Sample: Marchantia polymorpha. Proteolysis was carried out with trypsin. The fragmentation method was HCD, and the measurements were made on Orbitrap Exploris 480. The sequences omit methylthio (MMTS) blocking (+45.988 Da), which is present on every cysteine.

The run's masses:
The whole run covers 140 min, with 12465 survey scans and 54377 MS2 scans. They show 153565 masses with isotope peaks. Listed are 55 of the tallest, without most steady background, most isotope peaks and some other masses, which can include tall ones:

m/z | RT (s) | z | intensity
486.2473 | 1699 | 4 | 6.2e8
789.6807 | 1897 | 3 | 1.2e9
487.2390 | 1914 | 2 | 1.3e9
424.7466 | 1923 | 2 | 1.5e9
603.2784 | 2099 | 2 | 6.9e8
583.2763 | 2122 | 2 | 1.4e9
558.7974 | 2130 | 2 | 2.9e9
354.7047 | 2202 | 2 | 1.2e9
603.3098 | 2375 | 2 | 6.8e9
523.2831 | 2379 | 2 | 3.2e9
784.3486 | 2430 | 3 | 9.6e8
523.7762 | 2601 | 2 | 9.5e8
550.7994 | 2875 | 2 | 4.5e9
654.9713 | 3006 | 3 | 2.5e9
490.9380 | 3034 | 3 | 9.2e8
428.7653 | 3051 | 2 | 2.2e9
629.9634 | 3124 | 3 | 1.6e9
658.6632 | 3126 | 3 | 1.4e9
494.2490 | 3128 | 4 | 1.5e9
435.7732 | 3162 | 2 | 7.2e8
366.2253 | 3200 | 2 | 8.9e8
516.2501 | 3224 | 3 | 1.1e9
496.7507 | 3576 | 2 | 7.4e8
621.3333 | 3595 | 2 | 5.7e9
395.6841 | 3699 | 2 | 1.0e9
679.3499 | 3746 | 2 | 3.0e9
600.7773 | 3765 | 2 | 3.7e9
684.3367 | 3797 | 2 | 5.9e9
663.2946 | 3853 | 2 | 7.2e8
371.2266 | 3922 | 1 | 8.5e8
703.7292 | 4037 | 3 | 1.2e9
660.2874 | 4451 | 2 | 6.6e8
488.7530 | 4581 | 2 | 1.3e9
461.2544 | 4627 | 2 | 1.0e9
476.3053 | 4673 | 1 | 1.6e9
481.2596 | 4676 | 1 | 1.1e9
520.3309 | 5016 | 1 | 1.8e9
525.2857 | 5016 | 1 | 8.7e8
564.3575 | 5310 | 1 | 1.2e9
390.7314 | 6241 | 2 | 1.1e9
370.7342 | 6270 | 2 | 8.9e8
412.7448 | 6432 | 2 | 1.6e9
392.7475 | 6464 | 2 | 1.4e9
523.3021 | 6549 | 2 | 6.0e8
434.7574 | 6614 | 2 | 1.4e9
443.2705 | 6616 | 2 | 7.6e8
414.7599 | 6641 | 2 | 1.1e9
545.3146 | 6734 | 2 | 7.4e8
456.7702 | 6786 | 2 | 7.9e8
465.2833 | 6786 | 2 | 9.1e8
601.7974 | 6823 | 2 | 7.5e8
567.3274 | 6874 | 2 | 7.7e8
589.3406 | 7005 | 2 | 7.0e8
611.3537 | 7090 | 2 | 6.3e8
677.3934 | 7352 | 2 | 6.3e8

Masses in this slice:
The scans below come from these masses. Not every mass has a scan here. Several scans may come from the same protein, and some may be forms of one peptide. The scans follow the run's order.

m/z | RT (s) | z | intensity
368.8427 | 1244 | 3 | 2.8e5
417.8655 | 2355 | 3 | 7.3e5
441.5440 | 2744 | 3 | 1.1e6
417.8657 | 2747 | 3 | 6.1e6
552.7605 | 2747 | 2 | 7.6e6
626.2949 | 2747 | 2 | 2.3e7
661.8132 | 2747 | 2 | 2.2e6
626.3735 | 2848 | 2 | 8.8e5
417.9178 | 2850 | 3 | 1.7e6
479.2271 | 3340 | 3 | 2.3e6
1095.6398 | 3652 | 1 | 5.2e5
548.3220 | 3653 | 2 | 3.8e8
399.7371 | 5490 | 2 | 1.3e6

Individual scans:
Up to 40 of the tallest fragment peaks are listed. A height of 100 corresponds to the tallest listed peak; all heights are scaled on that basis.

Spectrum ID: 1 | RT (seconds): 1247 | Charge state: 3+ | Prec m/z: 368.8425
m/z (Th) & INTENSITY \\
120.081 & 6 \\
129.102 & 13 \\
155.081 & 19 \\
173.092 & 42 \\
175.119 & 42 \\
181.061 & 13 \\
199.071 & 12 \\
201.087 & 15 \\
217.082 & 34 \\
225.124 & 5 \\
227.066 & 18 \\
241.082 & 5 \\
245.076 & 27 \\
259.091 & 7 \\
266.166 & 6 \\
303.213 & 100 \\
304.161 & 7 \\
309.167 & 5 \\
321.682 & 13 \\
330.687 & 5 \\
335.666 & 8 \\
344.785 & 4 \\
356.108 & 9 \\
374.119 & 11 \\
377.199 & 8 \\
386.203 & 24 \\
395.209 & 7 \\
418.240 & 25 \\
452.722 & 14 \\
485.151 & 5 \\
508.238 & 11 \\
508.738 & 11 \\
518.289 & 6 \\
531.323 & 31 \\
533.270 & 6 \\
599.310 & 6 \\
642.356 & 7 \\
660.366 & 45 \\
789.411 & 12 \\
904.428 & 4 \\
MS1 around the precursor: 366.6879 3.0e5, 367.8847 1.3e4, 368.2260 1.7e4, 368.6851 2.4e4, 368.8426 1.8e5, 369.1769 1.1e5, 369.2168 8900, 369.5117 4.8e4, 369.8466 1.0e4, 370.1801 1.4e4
Top hit: AEDEELDKR (confident)
Source protein: Eukaryotic translation initiation factor 5B (AXG93_4242s1090, A0A176VVP8)
Labelled peaks: 303.21 (y2+), 660.37 (y5+), 175.12 (y1+), 173.09 (a2+), 217.08 (int(ED-CO)), 531.32 (y4+), 245.08 (int(ED)), 418.24 (y3+), 386.20 (y6-H2O++), 227.07 (int(ED-H2O)), 201.09 (b2+), 452.72 (y7++), 321.68 (y5-H2O++), 789.41 (y6+), 374.12 (int(EDE)), 508.74 (y8-H2O++ isotope), 508.24 (y8-H2O++), 356.11 (int(EDE-H2O)), 642.36 (y5-H2O+), 395.21 (y6++), 259.09 (int(EE)), 266.17 (y4++), 241.08 (int(EE-H2O)), 330.69 (y5++), 904.43 (y7+)

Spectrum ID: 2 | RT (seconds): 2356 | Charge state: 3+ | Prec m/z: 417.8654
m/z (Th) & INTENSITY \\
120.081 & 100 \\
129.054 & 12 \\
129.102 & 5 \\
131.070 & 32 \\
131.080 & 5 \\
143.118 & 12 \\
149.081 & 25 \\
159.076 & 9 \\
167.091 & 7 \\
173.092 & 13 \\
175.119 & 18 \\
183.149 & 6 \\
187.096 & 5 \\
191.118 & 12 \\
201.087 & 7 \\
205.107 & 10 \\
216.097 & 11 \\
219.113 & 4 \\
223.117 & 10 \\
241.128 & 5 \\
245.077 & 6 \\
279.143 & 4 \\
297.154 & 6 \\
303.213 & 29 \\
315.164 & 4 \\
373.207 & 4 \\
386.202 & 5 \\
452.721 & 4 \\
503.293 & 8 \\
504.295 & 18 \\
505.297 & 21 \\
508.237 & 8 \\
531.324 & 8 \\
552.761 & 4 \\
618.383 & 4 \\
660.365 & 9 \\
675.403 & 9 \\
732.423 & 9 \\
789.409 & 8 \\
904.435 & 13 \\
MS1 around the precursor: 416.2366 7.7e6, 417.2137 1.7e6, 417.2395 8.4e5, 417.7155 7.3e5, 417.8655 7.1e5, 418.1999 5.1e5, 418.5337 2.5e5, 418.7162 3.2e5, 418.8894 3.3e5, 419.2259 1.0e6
Compared with scan 1, the neutral mass is about 147.07 Da heavier. Shared peaks include that scan's y1+, y2+, y4+, y5+, y6+, y7+ and y7++.
Top hit: FAEDEELDKR (confident)
Source protein: Eukaryotic translation initiation factor 5B (AXG93_4242s1090, A0A176VVP8)
Labelled peaks: 120.08 (imm. F), 303.21 (y2+), 175.12 (y1+), 904.44 (y7+), 173.09 (int(AE-CO)), 191.12 (a2+), 660.37 (y5+), 508.24 (y8-H2O++), 531.32 (y4+), 789.41 (y6+), 201.09 (int(AE)), 245.08 (int(ED)), 386.20 (y6-H2O++), 219.11 (b2+), 452.72 (y7++), 552.76 (y9++)

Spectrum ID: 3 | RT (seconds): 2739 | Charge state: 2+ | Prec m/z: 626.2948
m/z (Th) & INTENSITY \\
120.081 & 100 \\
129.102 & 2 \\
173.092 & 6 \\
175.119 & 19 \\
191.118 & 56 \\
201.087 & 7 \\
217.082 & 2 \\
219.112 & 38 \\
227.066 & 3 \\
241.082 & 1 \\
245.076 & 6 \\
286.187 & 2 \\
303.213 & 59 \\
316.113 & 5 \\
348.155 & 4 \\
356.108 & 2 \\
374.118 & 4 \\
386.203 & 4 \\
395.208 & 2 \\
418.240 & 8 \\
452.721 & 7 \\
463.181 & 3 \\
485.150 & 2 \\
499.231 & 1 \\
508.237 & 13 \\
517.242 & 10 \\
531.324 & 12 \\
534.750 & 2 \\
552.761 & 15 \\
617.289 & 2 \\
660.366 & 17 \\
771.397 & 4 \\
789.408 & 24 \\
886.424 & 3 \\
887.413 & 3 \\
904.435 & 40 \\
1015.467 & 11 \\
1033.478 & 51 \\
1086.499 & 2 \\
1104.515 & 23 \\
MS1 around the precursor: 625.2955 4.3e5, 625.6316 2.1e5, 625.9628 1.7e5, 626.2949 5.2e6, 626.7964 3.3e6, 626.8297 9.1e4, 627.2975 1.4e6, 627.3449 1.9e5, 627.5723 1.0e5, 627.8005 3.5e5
Same neutral mass as scan 2, at another charge, but 6 min later. The peaks in common include that scan's y1+, y2+, y4+, y5+, y6+, y7+, y7++ and y9++.
Top hit: FAEDEELDKR (confident)
Source protein: Eukaryotic translation initiation factor 5B (AXG93_4242s1090, A0A176VVP8)
Labelled peaks: 120.08 (imm. F), 303.21 (y2+), 191.12 (a2+), 1033.48 (y8+), 904.44 (y7+), 219.11 (b2+), 789.41 (y6+), 1104.52 (y9+), 175.12 (y1+), 660.37 (y5+), 552.76 (y9++), 508.24 (y8-H2O++), 531.32 (y4+), 1015.47 (y8-H2O+), 517.24 (y8++), 418.24 (y3+), 201.09 (int(AE)), 452.72 (y7++), 245.08 (int(ED)), 173.09 (int(AE-CO)), 316.11 (int(AED)), 348.16 (b3+), 374.12 (int(EDE)), 771.40 (y6-H2O+), 386.20 (y6-H2O++), 463.18 (b4+), 227.07 (int(ED-H2O)), 887.41 (y7-NH3+), 886.42 (y7-H2O+), 356.11 (int(EDE-H2O)), 395.21 (y6++), 217.08 (int(ED-CO)), 286.19 (y2-NH3+), 617.29 (prec-H2O++), 1086.50 (y9-H2O+)

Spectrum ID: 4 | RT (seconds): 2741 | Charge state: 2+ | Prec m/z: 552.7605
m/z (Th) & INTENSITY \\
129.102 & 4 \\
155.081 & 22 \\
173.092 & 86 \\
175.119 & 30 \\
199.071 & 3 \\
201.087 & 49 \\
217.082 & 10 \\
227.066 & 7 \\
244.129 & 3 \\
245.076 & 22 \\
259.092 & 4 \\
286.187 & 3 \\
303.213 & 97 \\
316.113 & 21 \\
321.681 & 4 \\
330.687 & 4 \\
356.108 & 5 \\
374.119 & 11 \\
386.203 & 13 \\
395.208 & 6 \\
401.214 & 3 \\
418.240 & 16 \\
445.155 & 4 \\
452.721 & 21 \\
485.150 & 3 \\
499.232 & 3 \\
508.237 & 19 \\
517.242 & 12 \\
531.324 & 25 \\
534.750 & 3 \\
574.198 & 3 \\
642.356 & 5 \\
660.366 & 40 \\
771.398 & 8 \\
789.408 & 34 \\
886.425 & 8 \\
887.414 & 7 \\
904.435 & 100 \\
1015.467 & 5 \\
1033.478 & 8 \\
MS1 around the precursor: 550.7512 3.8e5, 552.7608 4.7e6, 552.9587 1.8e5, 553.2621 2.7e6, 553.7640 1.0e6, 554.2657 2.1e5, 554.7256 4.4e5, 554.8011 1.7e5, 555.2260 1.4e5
The same neutral mass as scan 1, in a different charge state, but 25 min later. The peaks in common include scan 1's y3+, y4+, y5+, y5++, y6+, y6++, y7+ and y7++.
Top hit: AEDEELDKR (confident)
Source protein: Eukaryotic translation initiation factor 5B (AXG93_4242s1090, A0A176VVP8)
Labelled peaks: 904.44 (y7+), 303.21 (y2+), 173.09 (a2+), 201.09 (b2+), 660.37 (y5+), 789.41 (y6+), 175.12 (y1+), 531.32 (y4+), 245.08 (int(ED)), 316.11 (b3+), 452.72 (y7++), 508.24 (y8-H2O++), 418.24 (y3+), 386.20 (y6-H2O++), 517.24 (y8++), 374.12 (int(EDE)), 217.08 (int(ED-CO)), 1033.48 (y8+), 886.43 (y7-H2O+), 771.40 (y6-H2O+), 887.41 (y7-NH3+), 227.07 (int(ED-H2O)), 395.21 (y6++), 642.36 (y5-H2O+), 356.11 (int(EDE-H2O)), 1015.47 (y8-H2O+), 445.16 (b4+), 321.68 (y5-H2O++), 259.09 (int(EE)), 330.69 (y5++), 244.13 (int(DK)), 286.19 (y2-NH3+), 401.21 (y3-NH3+), 574.20 (b5+)

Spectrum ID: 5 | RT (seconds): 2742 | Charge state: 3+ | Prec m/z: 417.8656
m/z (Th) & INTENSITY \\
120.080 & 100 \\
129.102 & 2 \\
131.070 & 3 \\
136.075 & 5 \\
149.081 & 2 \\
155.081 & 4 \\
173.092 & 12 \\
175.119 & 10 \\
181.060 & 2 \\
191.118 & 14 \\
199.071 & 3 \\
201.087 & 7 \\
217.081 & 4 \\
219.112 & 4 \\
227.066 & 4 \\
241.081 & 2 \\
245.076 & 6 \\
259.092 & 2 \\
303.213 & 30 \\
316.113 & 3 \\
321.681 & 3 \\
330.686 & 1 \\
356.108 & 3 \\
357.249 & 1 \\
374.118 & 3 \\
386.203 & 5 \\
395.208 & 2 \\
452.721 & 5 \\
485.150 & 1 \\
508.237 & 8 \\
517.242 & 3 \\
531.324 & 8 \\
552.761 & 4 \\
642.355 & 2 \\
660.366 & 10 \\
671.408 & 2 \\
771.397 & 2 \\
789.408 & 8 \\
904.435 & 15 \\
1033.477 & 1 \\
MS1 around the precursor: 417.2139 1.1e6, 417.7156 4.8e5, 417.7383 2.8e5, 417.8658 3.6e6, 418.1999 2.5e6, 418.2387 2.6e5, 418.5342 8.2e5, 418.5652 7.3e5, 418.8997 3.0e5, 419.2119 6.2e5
Same neutral mass as scan 3, at another charge and at about the same time. Shared peaks include scan 3's y5+, y6+, y6++, y7+, y7++, y8+, y8++ and y9++.
Top hit: FAEDEELDKR (confident)
Source protein: Eukaryotic translation initiation factor 5B (AXG93_4242s1090, A0A176VVP8)
Labelled peaks: 120.08 (imm. F), 303.21 (y2+), 904.44 (y7+), 191.12 (a2+), 173.09 (int(AE-CO)), 660.37 (y5+), 175.12 (y1+), 531.32 (y4+), 789.41 (y6+), 508.24 (y8-H2O++), 201.09 (int(AE)), 245.08 (int(ED)), 386.20 (y6-H2O++), 452.72 (y7++), 219.11 (b2+), 227.07 (int(ED-H2O)), 217.08 (int(ED-CO)), 552.76 (y9++), 517.24 (y8++), 316.11 (int(AED)), 374.12 (int(EDE)), 356.11 (int(EDE-H2O)), 321.68 (y5-H2O++), 395.21 (y6++), 771.40 (y6-H2O+), 642.36 (y5-H2O+), 259.09 (int(EE)), 241.08 (int(EE-H2O)), 1033.48 (y8+), 330.69 (y5++)

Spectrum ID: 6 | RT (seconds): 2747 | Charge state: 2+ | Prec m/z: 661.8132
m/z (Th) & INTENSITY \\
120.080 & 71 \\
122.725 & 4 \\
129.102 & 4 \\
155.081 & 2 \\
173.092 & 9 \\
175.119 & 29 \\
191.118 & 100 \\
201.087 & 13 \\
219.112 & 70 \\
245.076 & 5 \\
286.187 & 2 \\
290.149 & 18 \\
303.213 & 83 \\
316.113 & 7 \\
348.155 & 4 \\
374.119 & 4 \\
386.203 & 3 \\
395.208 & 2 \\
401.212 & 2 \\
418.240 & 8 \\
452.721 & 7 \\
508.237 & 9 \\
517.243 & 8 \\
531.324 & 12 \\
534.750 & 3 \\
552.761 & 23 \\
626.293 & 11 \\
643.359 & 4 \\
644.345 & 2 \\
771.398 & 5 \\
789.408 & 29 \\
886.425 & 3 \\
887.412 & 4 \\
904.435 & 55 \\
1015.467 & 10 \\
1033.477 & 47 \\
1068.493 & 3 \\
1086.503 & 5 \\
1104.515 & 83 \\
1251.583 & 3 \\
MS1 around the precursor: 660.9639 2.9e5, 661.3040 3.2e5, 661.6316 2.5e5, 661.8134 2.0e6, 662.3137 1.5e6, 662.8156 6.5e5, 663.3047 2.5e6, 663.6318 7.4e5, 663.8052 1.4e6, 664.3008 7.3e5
Against scan 3, this peptide measures about 71.04 Da heavier. The two peak together, so the shorter may have broken off the longer in the ion source. Shared peaks include that scan's y6+, y6++, y7+, y7++, y8+, y8++, y9+ and y9++. Shifted by that mass: that scan's b2+ to 290.15 (b3+ here).
Top hit: AFAEDEELDKR (confident)
Source protein: Eukaryotic translation initiation factor 5B (AXG93_4242s1090, A0A176VVP8)
Labelled peaks: 191.12 (a2+), 1104.52 (y9+), 303.21 (y2+), 120.08 (imm. F), 219.11 (b2+), 904.44 (y7+), 1033.48 (y8+), 789.41 (y6+), 175.12 (y1+), 552.76 (y9++), 290.15 (b3+), 201.09 (int(AE)), 531.32 (y4+), 626.29 (y10++), 1015.47 (y8-H2O+), 508.24 (y8-H2O++), 173.09 (int(AE-CO)), 517.24 (y8++), 418.24 (y3+), 316.11 (int(AED)), 452.72 (y7++), 771.40 (y6-H2O+), 245.08 (int(ED)), 1086.50 (y9-H2O+), 374.12 (int(EDE)), 887.41 (y7-NH3+), 348.16 (int(FAE)), 886.43 (y7-H2O+), 386.20 (y6-H2O++), 1251.58 (y10+), 395.21 (y6++), 401.21 (y3-NH3+), 286.19 (y2-NH3+)

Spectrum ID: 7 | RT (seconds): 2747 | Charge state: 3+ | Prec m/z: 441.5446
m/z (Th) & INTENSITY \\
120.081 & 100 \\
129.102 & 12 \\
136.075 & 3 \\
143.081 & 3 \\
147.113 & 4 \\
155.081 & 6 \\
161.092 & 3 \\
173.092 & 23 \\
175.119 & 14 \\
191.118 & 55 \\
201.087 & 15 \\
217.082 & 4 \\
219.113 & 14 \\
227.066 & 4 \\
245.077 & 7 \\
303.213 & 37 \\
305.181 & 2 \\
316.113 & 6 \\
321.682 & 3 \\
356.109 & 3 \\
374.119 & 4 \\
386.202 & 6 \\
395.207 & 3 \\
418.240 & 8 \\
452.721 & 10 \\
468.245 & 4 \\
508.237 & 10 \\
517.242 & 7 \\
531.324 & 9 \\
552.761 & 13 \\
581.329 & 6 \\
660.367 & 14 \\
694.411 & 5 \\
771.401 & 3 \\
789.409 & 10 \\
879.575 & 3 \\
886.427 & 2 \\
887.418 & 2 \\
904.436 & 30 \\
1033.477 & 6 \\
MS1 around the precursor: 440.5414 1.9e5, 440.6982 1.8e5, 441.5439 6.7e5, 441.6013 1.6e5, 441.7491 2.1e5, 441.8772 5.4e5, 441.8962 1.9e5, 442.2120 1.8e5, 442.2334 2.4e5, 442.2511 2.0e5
Same neutral mass as scan 6, in a different charge state and at about the same time. Shared peaks include scan 6's y4+, y6+, y6++, y7+, y7++, y8+, y8++ and y9++.
Top hit: AFAEDEELDKR (confident)
Source protein: Eukaryotic translation initiation factor 5B (AXG93_4242s1090, A0A176VVP8)
Labelled peaks: 120.08 (imm. F), 191.12 (a2+), 303.21 (y2+), 904.44 (y7+), 173.09 (int(AE-CO)), 201.09 (int(AE)), 175.12 (y1+), 660.37 (y5+), 219.11 (b2+), 552.76 (y9++), 789.41 (y6+), 508.24 (y8-H2O++), 452.72 (y7++), 531.32 (y4+), 418.24 (y3+), 245.08 (int(ED)), 517.24 (y8++), 1033.48 (y8+), 386.20 (y6-H2O++), 316.11 (int(AED)), 227.07 (int(ED-H2O)), 374.12 (int(EDE)), 217.08 (int(ED-CO)), 356.11 (int(EDE-H2O)), 771.40 (y6-H2O+), 395.21 (y6++), 321.68 (y5-H2O++), 886.43 (y7-H2O+)

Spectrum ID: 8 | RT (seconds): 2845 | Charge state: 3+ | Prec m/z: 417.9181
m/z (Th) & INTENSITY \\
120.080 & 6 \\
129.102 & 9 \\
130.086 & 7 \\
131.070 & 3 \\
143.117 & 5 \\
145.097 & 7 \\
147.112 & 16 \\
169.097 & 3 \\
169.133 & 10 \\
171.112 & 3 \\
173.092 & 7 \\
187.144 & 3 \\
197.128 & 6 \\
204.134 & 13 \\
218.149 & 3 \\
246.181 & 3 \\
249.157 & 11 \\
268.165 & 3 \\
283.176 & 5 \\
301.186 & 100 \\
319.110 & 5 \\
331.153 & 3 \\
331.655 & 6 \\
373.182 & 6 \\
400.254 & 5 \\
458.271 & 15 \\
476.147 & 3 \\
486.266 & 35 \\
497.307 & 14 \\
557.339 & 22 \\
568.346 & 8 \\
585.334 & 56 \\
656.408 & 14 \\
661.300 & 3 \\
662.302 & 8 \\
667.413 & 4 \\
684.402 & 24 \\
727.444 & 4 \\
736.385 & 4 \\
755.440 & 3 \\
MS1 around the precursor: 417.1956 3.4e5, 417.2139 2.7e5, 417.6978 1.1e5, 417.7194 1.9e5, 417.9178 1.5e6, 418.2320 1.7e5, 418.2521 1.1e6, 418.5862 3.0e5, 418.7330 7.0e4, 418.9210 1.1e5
Top hit: RESLVVAPVPGK (confident)
Source protein: Eukaryotic translation initiation factor 5B (AXG93_4242s1090, A0A176VVP8)
Labelled peaks: 301.19 (y3+), 585.33 (b5+), 486.27 (b4+), 684.40 (b6+), 557.34 (a5+), 147.11 (y1+), 458.27 (a4+), 656.41 (a6+), 497.31 (y5+), 204.13 (y2+), 249.16 (y5++), 169.13 (int(PV-CO)), 129.10 (y1-H2O+), 568.35 (y6+), 130.09 (y1-NH3+), 373.18 (b3+), 197.13 (int(PV)), 283.18 (y3-H2O+), 400.25 (y4+), 143.12 (int(VA-CO)), 667.41 (y7+), 727.44 (a7+), 755.44 (b7+), 169.10 (int(AP)), 171.11 (int(VA)), 268.17 (int(VAP))

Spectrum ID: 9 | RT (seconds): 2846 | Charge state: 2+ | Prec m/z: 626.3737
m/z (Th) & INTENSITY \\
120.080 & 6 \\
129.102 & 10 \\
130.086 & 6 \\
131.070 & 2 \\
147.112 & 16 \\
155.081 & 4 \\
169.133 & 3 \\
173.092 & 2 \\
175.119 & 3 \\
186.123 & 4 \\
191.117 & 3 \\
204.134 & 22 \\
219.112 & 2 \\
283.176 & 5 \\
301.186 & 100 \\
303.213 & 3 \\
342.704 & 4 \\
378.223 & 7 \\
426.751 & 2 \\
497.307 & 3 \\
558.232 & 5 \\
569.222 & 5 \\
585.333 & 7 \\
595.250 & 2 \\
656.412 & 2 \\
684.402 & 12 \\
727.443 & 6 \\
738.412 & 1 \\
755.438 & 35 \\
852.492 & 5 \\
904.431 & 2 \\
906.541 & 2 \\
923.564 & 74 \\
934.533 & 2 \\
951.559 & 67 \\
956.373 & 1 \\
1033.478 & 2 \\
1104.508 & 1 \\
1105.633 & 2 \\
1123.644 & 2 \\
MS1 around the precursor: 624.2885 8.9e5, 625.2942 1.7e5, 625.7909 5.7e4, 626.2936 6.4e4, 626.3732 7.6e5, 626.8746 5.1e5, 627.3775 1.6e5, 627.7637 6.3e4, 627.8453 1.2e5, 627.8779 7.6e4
Same neutral mass as scan 8, in a different charge state and at about the same time. The peaks in common include scan 8's b5+, b6+, b7+, y1+, y2+, y3+ and y5+.
Top hit: RESLVVAPVPGK (confident)
Source protein: Eukaryotic translation initiation factor 5B (AXG93_4242s1090, A0A176VVP8)
Labelled peaks: 301.19 (y3+), 923.56 (a9+), 951.56 (b9+), 755.44 (b7+), 204.13 (y2+), 147.11 (y1+), 684.40 (b6+), 129.10 (y1-H2O+), 378.22 (b7++), 585.33 (b5+), 727.44 (a7+), 130.09 (y1-NH3+), 283.18 (y3-H2O+), 852.49 (b8+), 342.70 (b6++), 186.12 (y2-H2O+), 155.08 (int(PG)), 497.31 (y5+), 656.41 (a6+), 426.75 (b8++), 1105.63 (b11+), 934.53 (b9-NH3+), 738.41 (b7-NH3+)

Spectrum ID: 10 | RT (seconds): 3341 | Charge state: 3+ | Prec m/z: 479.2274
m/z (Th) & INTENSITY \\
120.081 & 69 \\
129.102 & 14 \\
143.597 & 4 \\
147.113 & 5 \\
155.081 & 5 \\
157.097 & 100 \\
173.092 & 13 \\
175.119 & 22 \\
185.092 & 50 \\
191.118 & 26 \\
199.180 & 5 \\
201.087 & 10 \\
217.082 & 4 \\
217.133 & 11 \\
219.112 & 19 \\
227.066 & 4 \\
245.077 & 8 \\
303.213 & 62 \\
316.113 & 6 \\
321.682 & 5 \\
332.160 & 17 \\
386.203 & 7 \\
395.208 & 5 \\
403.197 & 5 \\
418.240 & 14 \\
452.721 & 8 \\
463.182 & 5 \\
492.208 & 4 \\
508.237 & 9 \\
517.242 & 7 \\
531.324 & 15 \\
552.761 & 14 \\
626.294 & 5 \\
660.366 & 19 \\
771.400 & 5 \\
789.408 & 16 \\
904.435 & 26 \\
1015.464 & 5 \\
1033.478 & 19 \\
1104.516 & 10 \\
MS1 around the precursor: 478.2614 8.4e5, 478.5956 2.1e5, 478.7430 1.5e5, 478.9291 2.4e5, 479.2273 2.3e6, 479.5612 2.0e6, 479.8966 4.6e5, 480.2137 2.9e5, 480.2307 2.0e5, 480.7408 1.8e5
Relative to scan 7, the neutral mass is about 113.05 Da heavier. The peaks in common include that scan's y5+, y6+, y6++, y7+, y7++, y8+, y8++ and y9++. Moved by the same mass: scan 7's b2+ to 332.16 (b3+ here).
Top hit: [+26.0157]-SAFAEDEELDKR (fairly confident)
Source protein: Eukaryotic translation initiation factor 5B (AXG93_4242s1090, A0A176VVP8)
Labelled peaks: 157.10 (a2+), 120.08 (imm. F), 303.21 (y2+), 185.09 (b2+), 191.12 (int(AF-CO)), 904.44 (y7+), 175.12 (y1+), 219.11 (int(AF)), 1033.48 (y8+), 660.37 (y5+), 332.16 (b3+), 789.41 (y6+), 531.32 (y4+), 418.24 (y3+), 552.76 (y9++), 173.09 (int(AE-CO)), 1104.52 (y9+), 201.09 (int(AE)), 508.24 (y8-H2O++), 245.08 (int(ED)), 452.72 (y7++), 517.24 (y8++), 386.20 (y6-H2O++), 316.11 (int(AED)), 626.29 (y10++), 1015.46 (y8-H2O+), 403.20 (b4+), 463.18 (int(FAED)), 321.68 (y5-H2O++), 771.40 (y6-H2O+), 395.21 (y6++), 217.08 (int(ED-CO)), 143.60 (y2-NH3++), 227.07 (int(ED-H2O))

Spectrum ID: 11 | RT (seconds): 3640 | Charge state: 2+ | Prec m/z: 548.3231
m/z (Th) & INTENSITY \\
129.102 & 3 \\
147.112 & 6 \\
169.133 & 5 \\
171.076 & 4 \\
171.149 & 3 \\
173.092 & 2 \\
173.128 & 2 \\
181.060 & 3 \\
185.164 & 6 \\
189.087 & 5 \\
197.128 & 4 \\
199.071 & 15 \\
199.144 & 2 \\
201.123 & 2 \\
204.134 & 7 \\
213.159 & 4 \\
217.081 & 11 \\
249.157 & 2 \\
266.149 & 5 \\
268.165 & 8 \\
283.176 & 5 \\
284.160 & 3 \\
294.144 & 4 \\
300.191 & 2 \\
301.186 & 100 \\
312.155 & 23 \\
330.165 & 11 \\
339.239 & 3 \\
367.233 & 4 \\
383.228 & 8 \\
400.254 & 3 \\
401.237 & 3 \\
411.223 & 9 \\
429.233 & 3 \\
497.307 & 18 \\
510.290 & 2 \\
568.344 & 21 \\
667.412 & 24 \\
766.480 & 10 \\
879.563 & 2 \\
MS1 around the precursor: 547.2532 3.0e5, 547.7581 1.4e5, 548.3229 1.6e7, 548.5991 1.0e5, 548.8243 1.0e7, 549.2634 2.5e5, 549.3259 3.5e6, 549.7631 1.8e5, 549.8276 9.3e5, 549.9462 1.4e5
Relative to scan 8, the neutral mass is about 156.10 Da lighter. Shared peaks include scan 8's y1+, y2+, y3+, y4+, y5+, y5++, y6+ and y7+. Moved by the same mass: that scan's b3+ to 217.08 (b2+ here), b4+ to 330.17 (b3+ here), b5+ to 429.23 (b4+ here).
Top hit: ESLVVAPVPGK (confident)
Source protein: Eukaryotic translation initiation factor 5B (AXG93_4242s1090, A0A176VVP8)
Labelled peaks: 301.19 (y3+), 667.41 (y7+), 312.16 (b3-H2O+), 568.34 (y6+), 497.31 (y5+), 199.07 (b2-H2O+), 330.17 (b3+), 217.08 (b2+), 766.48 (y8+), 411.22 (b4-H2O+), 268.17 (int(VAP)), 383.23 (y4-NH3+), 204.13 (y2+), 185.16 (int(LV-CO)), 147.11 (y1+), 169.13 (int(PV-CO)), 189.09 (a2+), 283.18 (y3-H2O+), 197.13 (int(PV)), 213.16 (int(LV)), 367.23 (int(VVAP)), 429.23 (b4+), 401.24 (a4+), 129.10 (y1-H2O+), 400.25 (y4+), 171.15 (int(VV-CO)), 284.16 (y3-NH3+), 199.14 (int(VV)), 879.56 (y9+), 201.12 (int(SL)), 510.29 (b5-H2O+), 300.19 (int(SLV)), 173.13 (int(SL-CO)), 249.16 (y5++)

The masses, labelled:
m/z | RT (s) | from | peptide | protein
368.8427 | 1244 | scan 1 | AEDEELDKR | Eukaryotic translation initiation factor 5B (A0A176VVP8)
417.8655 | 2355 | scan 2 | FAEDEELDKR | Eukaryotic translation initiation factor 5B (A0A176VVP8)
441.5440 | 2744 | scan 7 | AFAEDEELDKR | Eukaryotic translation initiation factor 5B (A0A176VVP8)
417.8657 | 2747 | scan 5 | FAEDEELDKR | Eukaryotic translation initiation factor 5B (A0A176VVP8)
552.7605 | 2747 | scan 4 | AEDEELDKR | Eukaryotic translation initiation factor 5B (A0A176VVP8)
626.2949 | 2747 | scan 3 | FAEDEELDKR | Eukaryotic translation initiation factor 5B (A0A176VVP8)
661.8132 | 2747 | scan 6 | AFAEDEELDKR | Eukaryotic translation initiation factor 5B (A0A176VVP8)
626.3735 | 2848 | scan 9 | RESLVVAPVPGK | Eukaryotic translation initiation factor 5B (A0A176VVP8)
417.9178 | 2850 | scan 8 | RESLVVAPVPGK | Eukaryotic translation initiation factor 5B (A0A176VVP8)
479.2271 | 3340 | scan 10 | [+26.0157]-SAFAEDEELDKR | Eukaryotic translation initiation factor 5B (A0A176VVP8)
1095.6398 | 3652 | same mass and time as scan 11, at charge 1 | ESLVVAPVPGK | Eukaryotic translation initiation factor 5B (A0A176VVP8)
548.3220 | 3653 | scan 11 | ESLVVAPVPGK | Eukaryotic translation initiation factor 5B (A0A176VVP8)
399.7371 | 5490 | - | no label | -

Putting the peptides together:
- Scans 1, 2, 3, 4, 5, 6, 7, 8, 9, 10 and 11: 6 peptides of Eukaryotic translation initiation factor 5B (AXG93_4242s1090, A0A176VVP8). These scans cover residues 826-848 of its 1601 residues.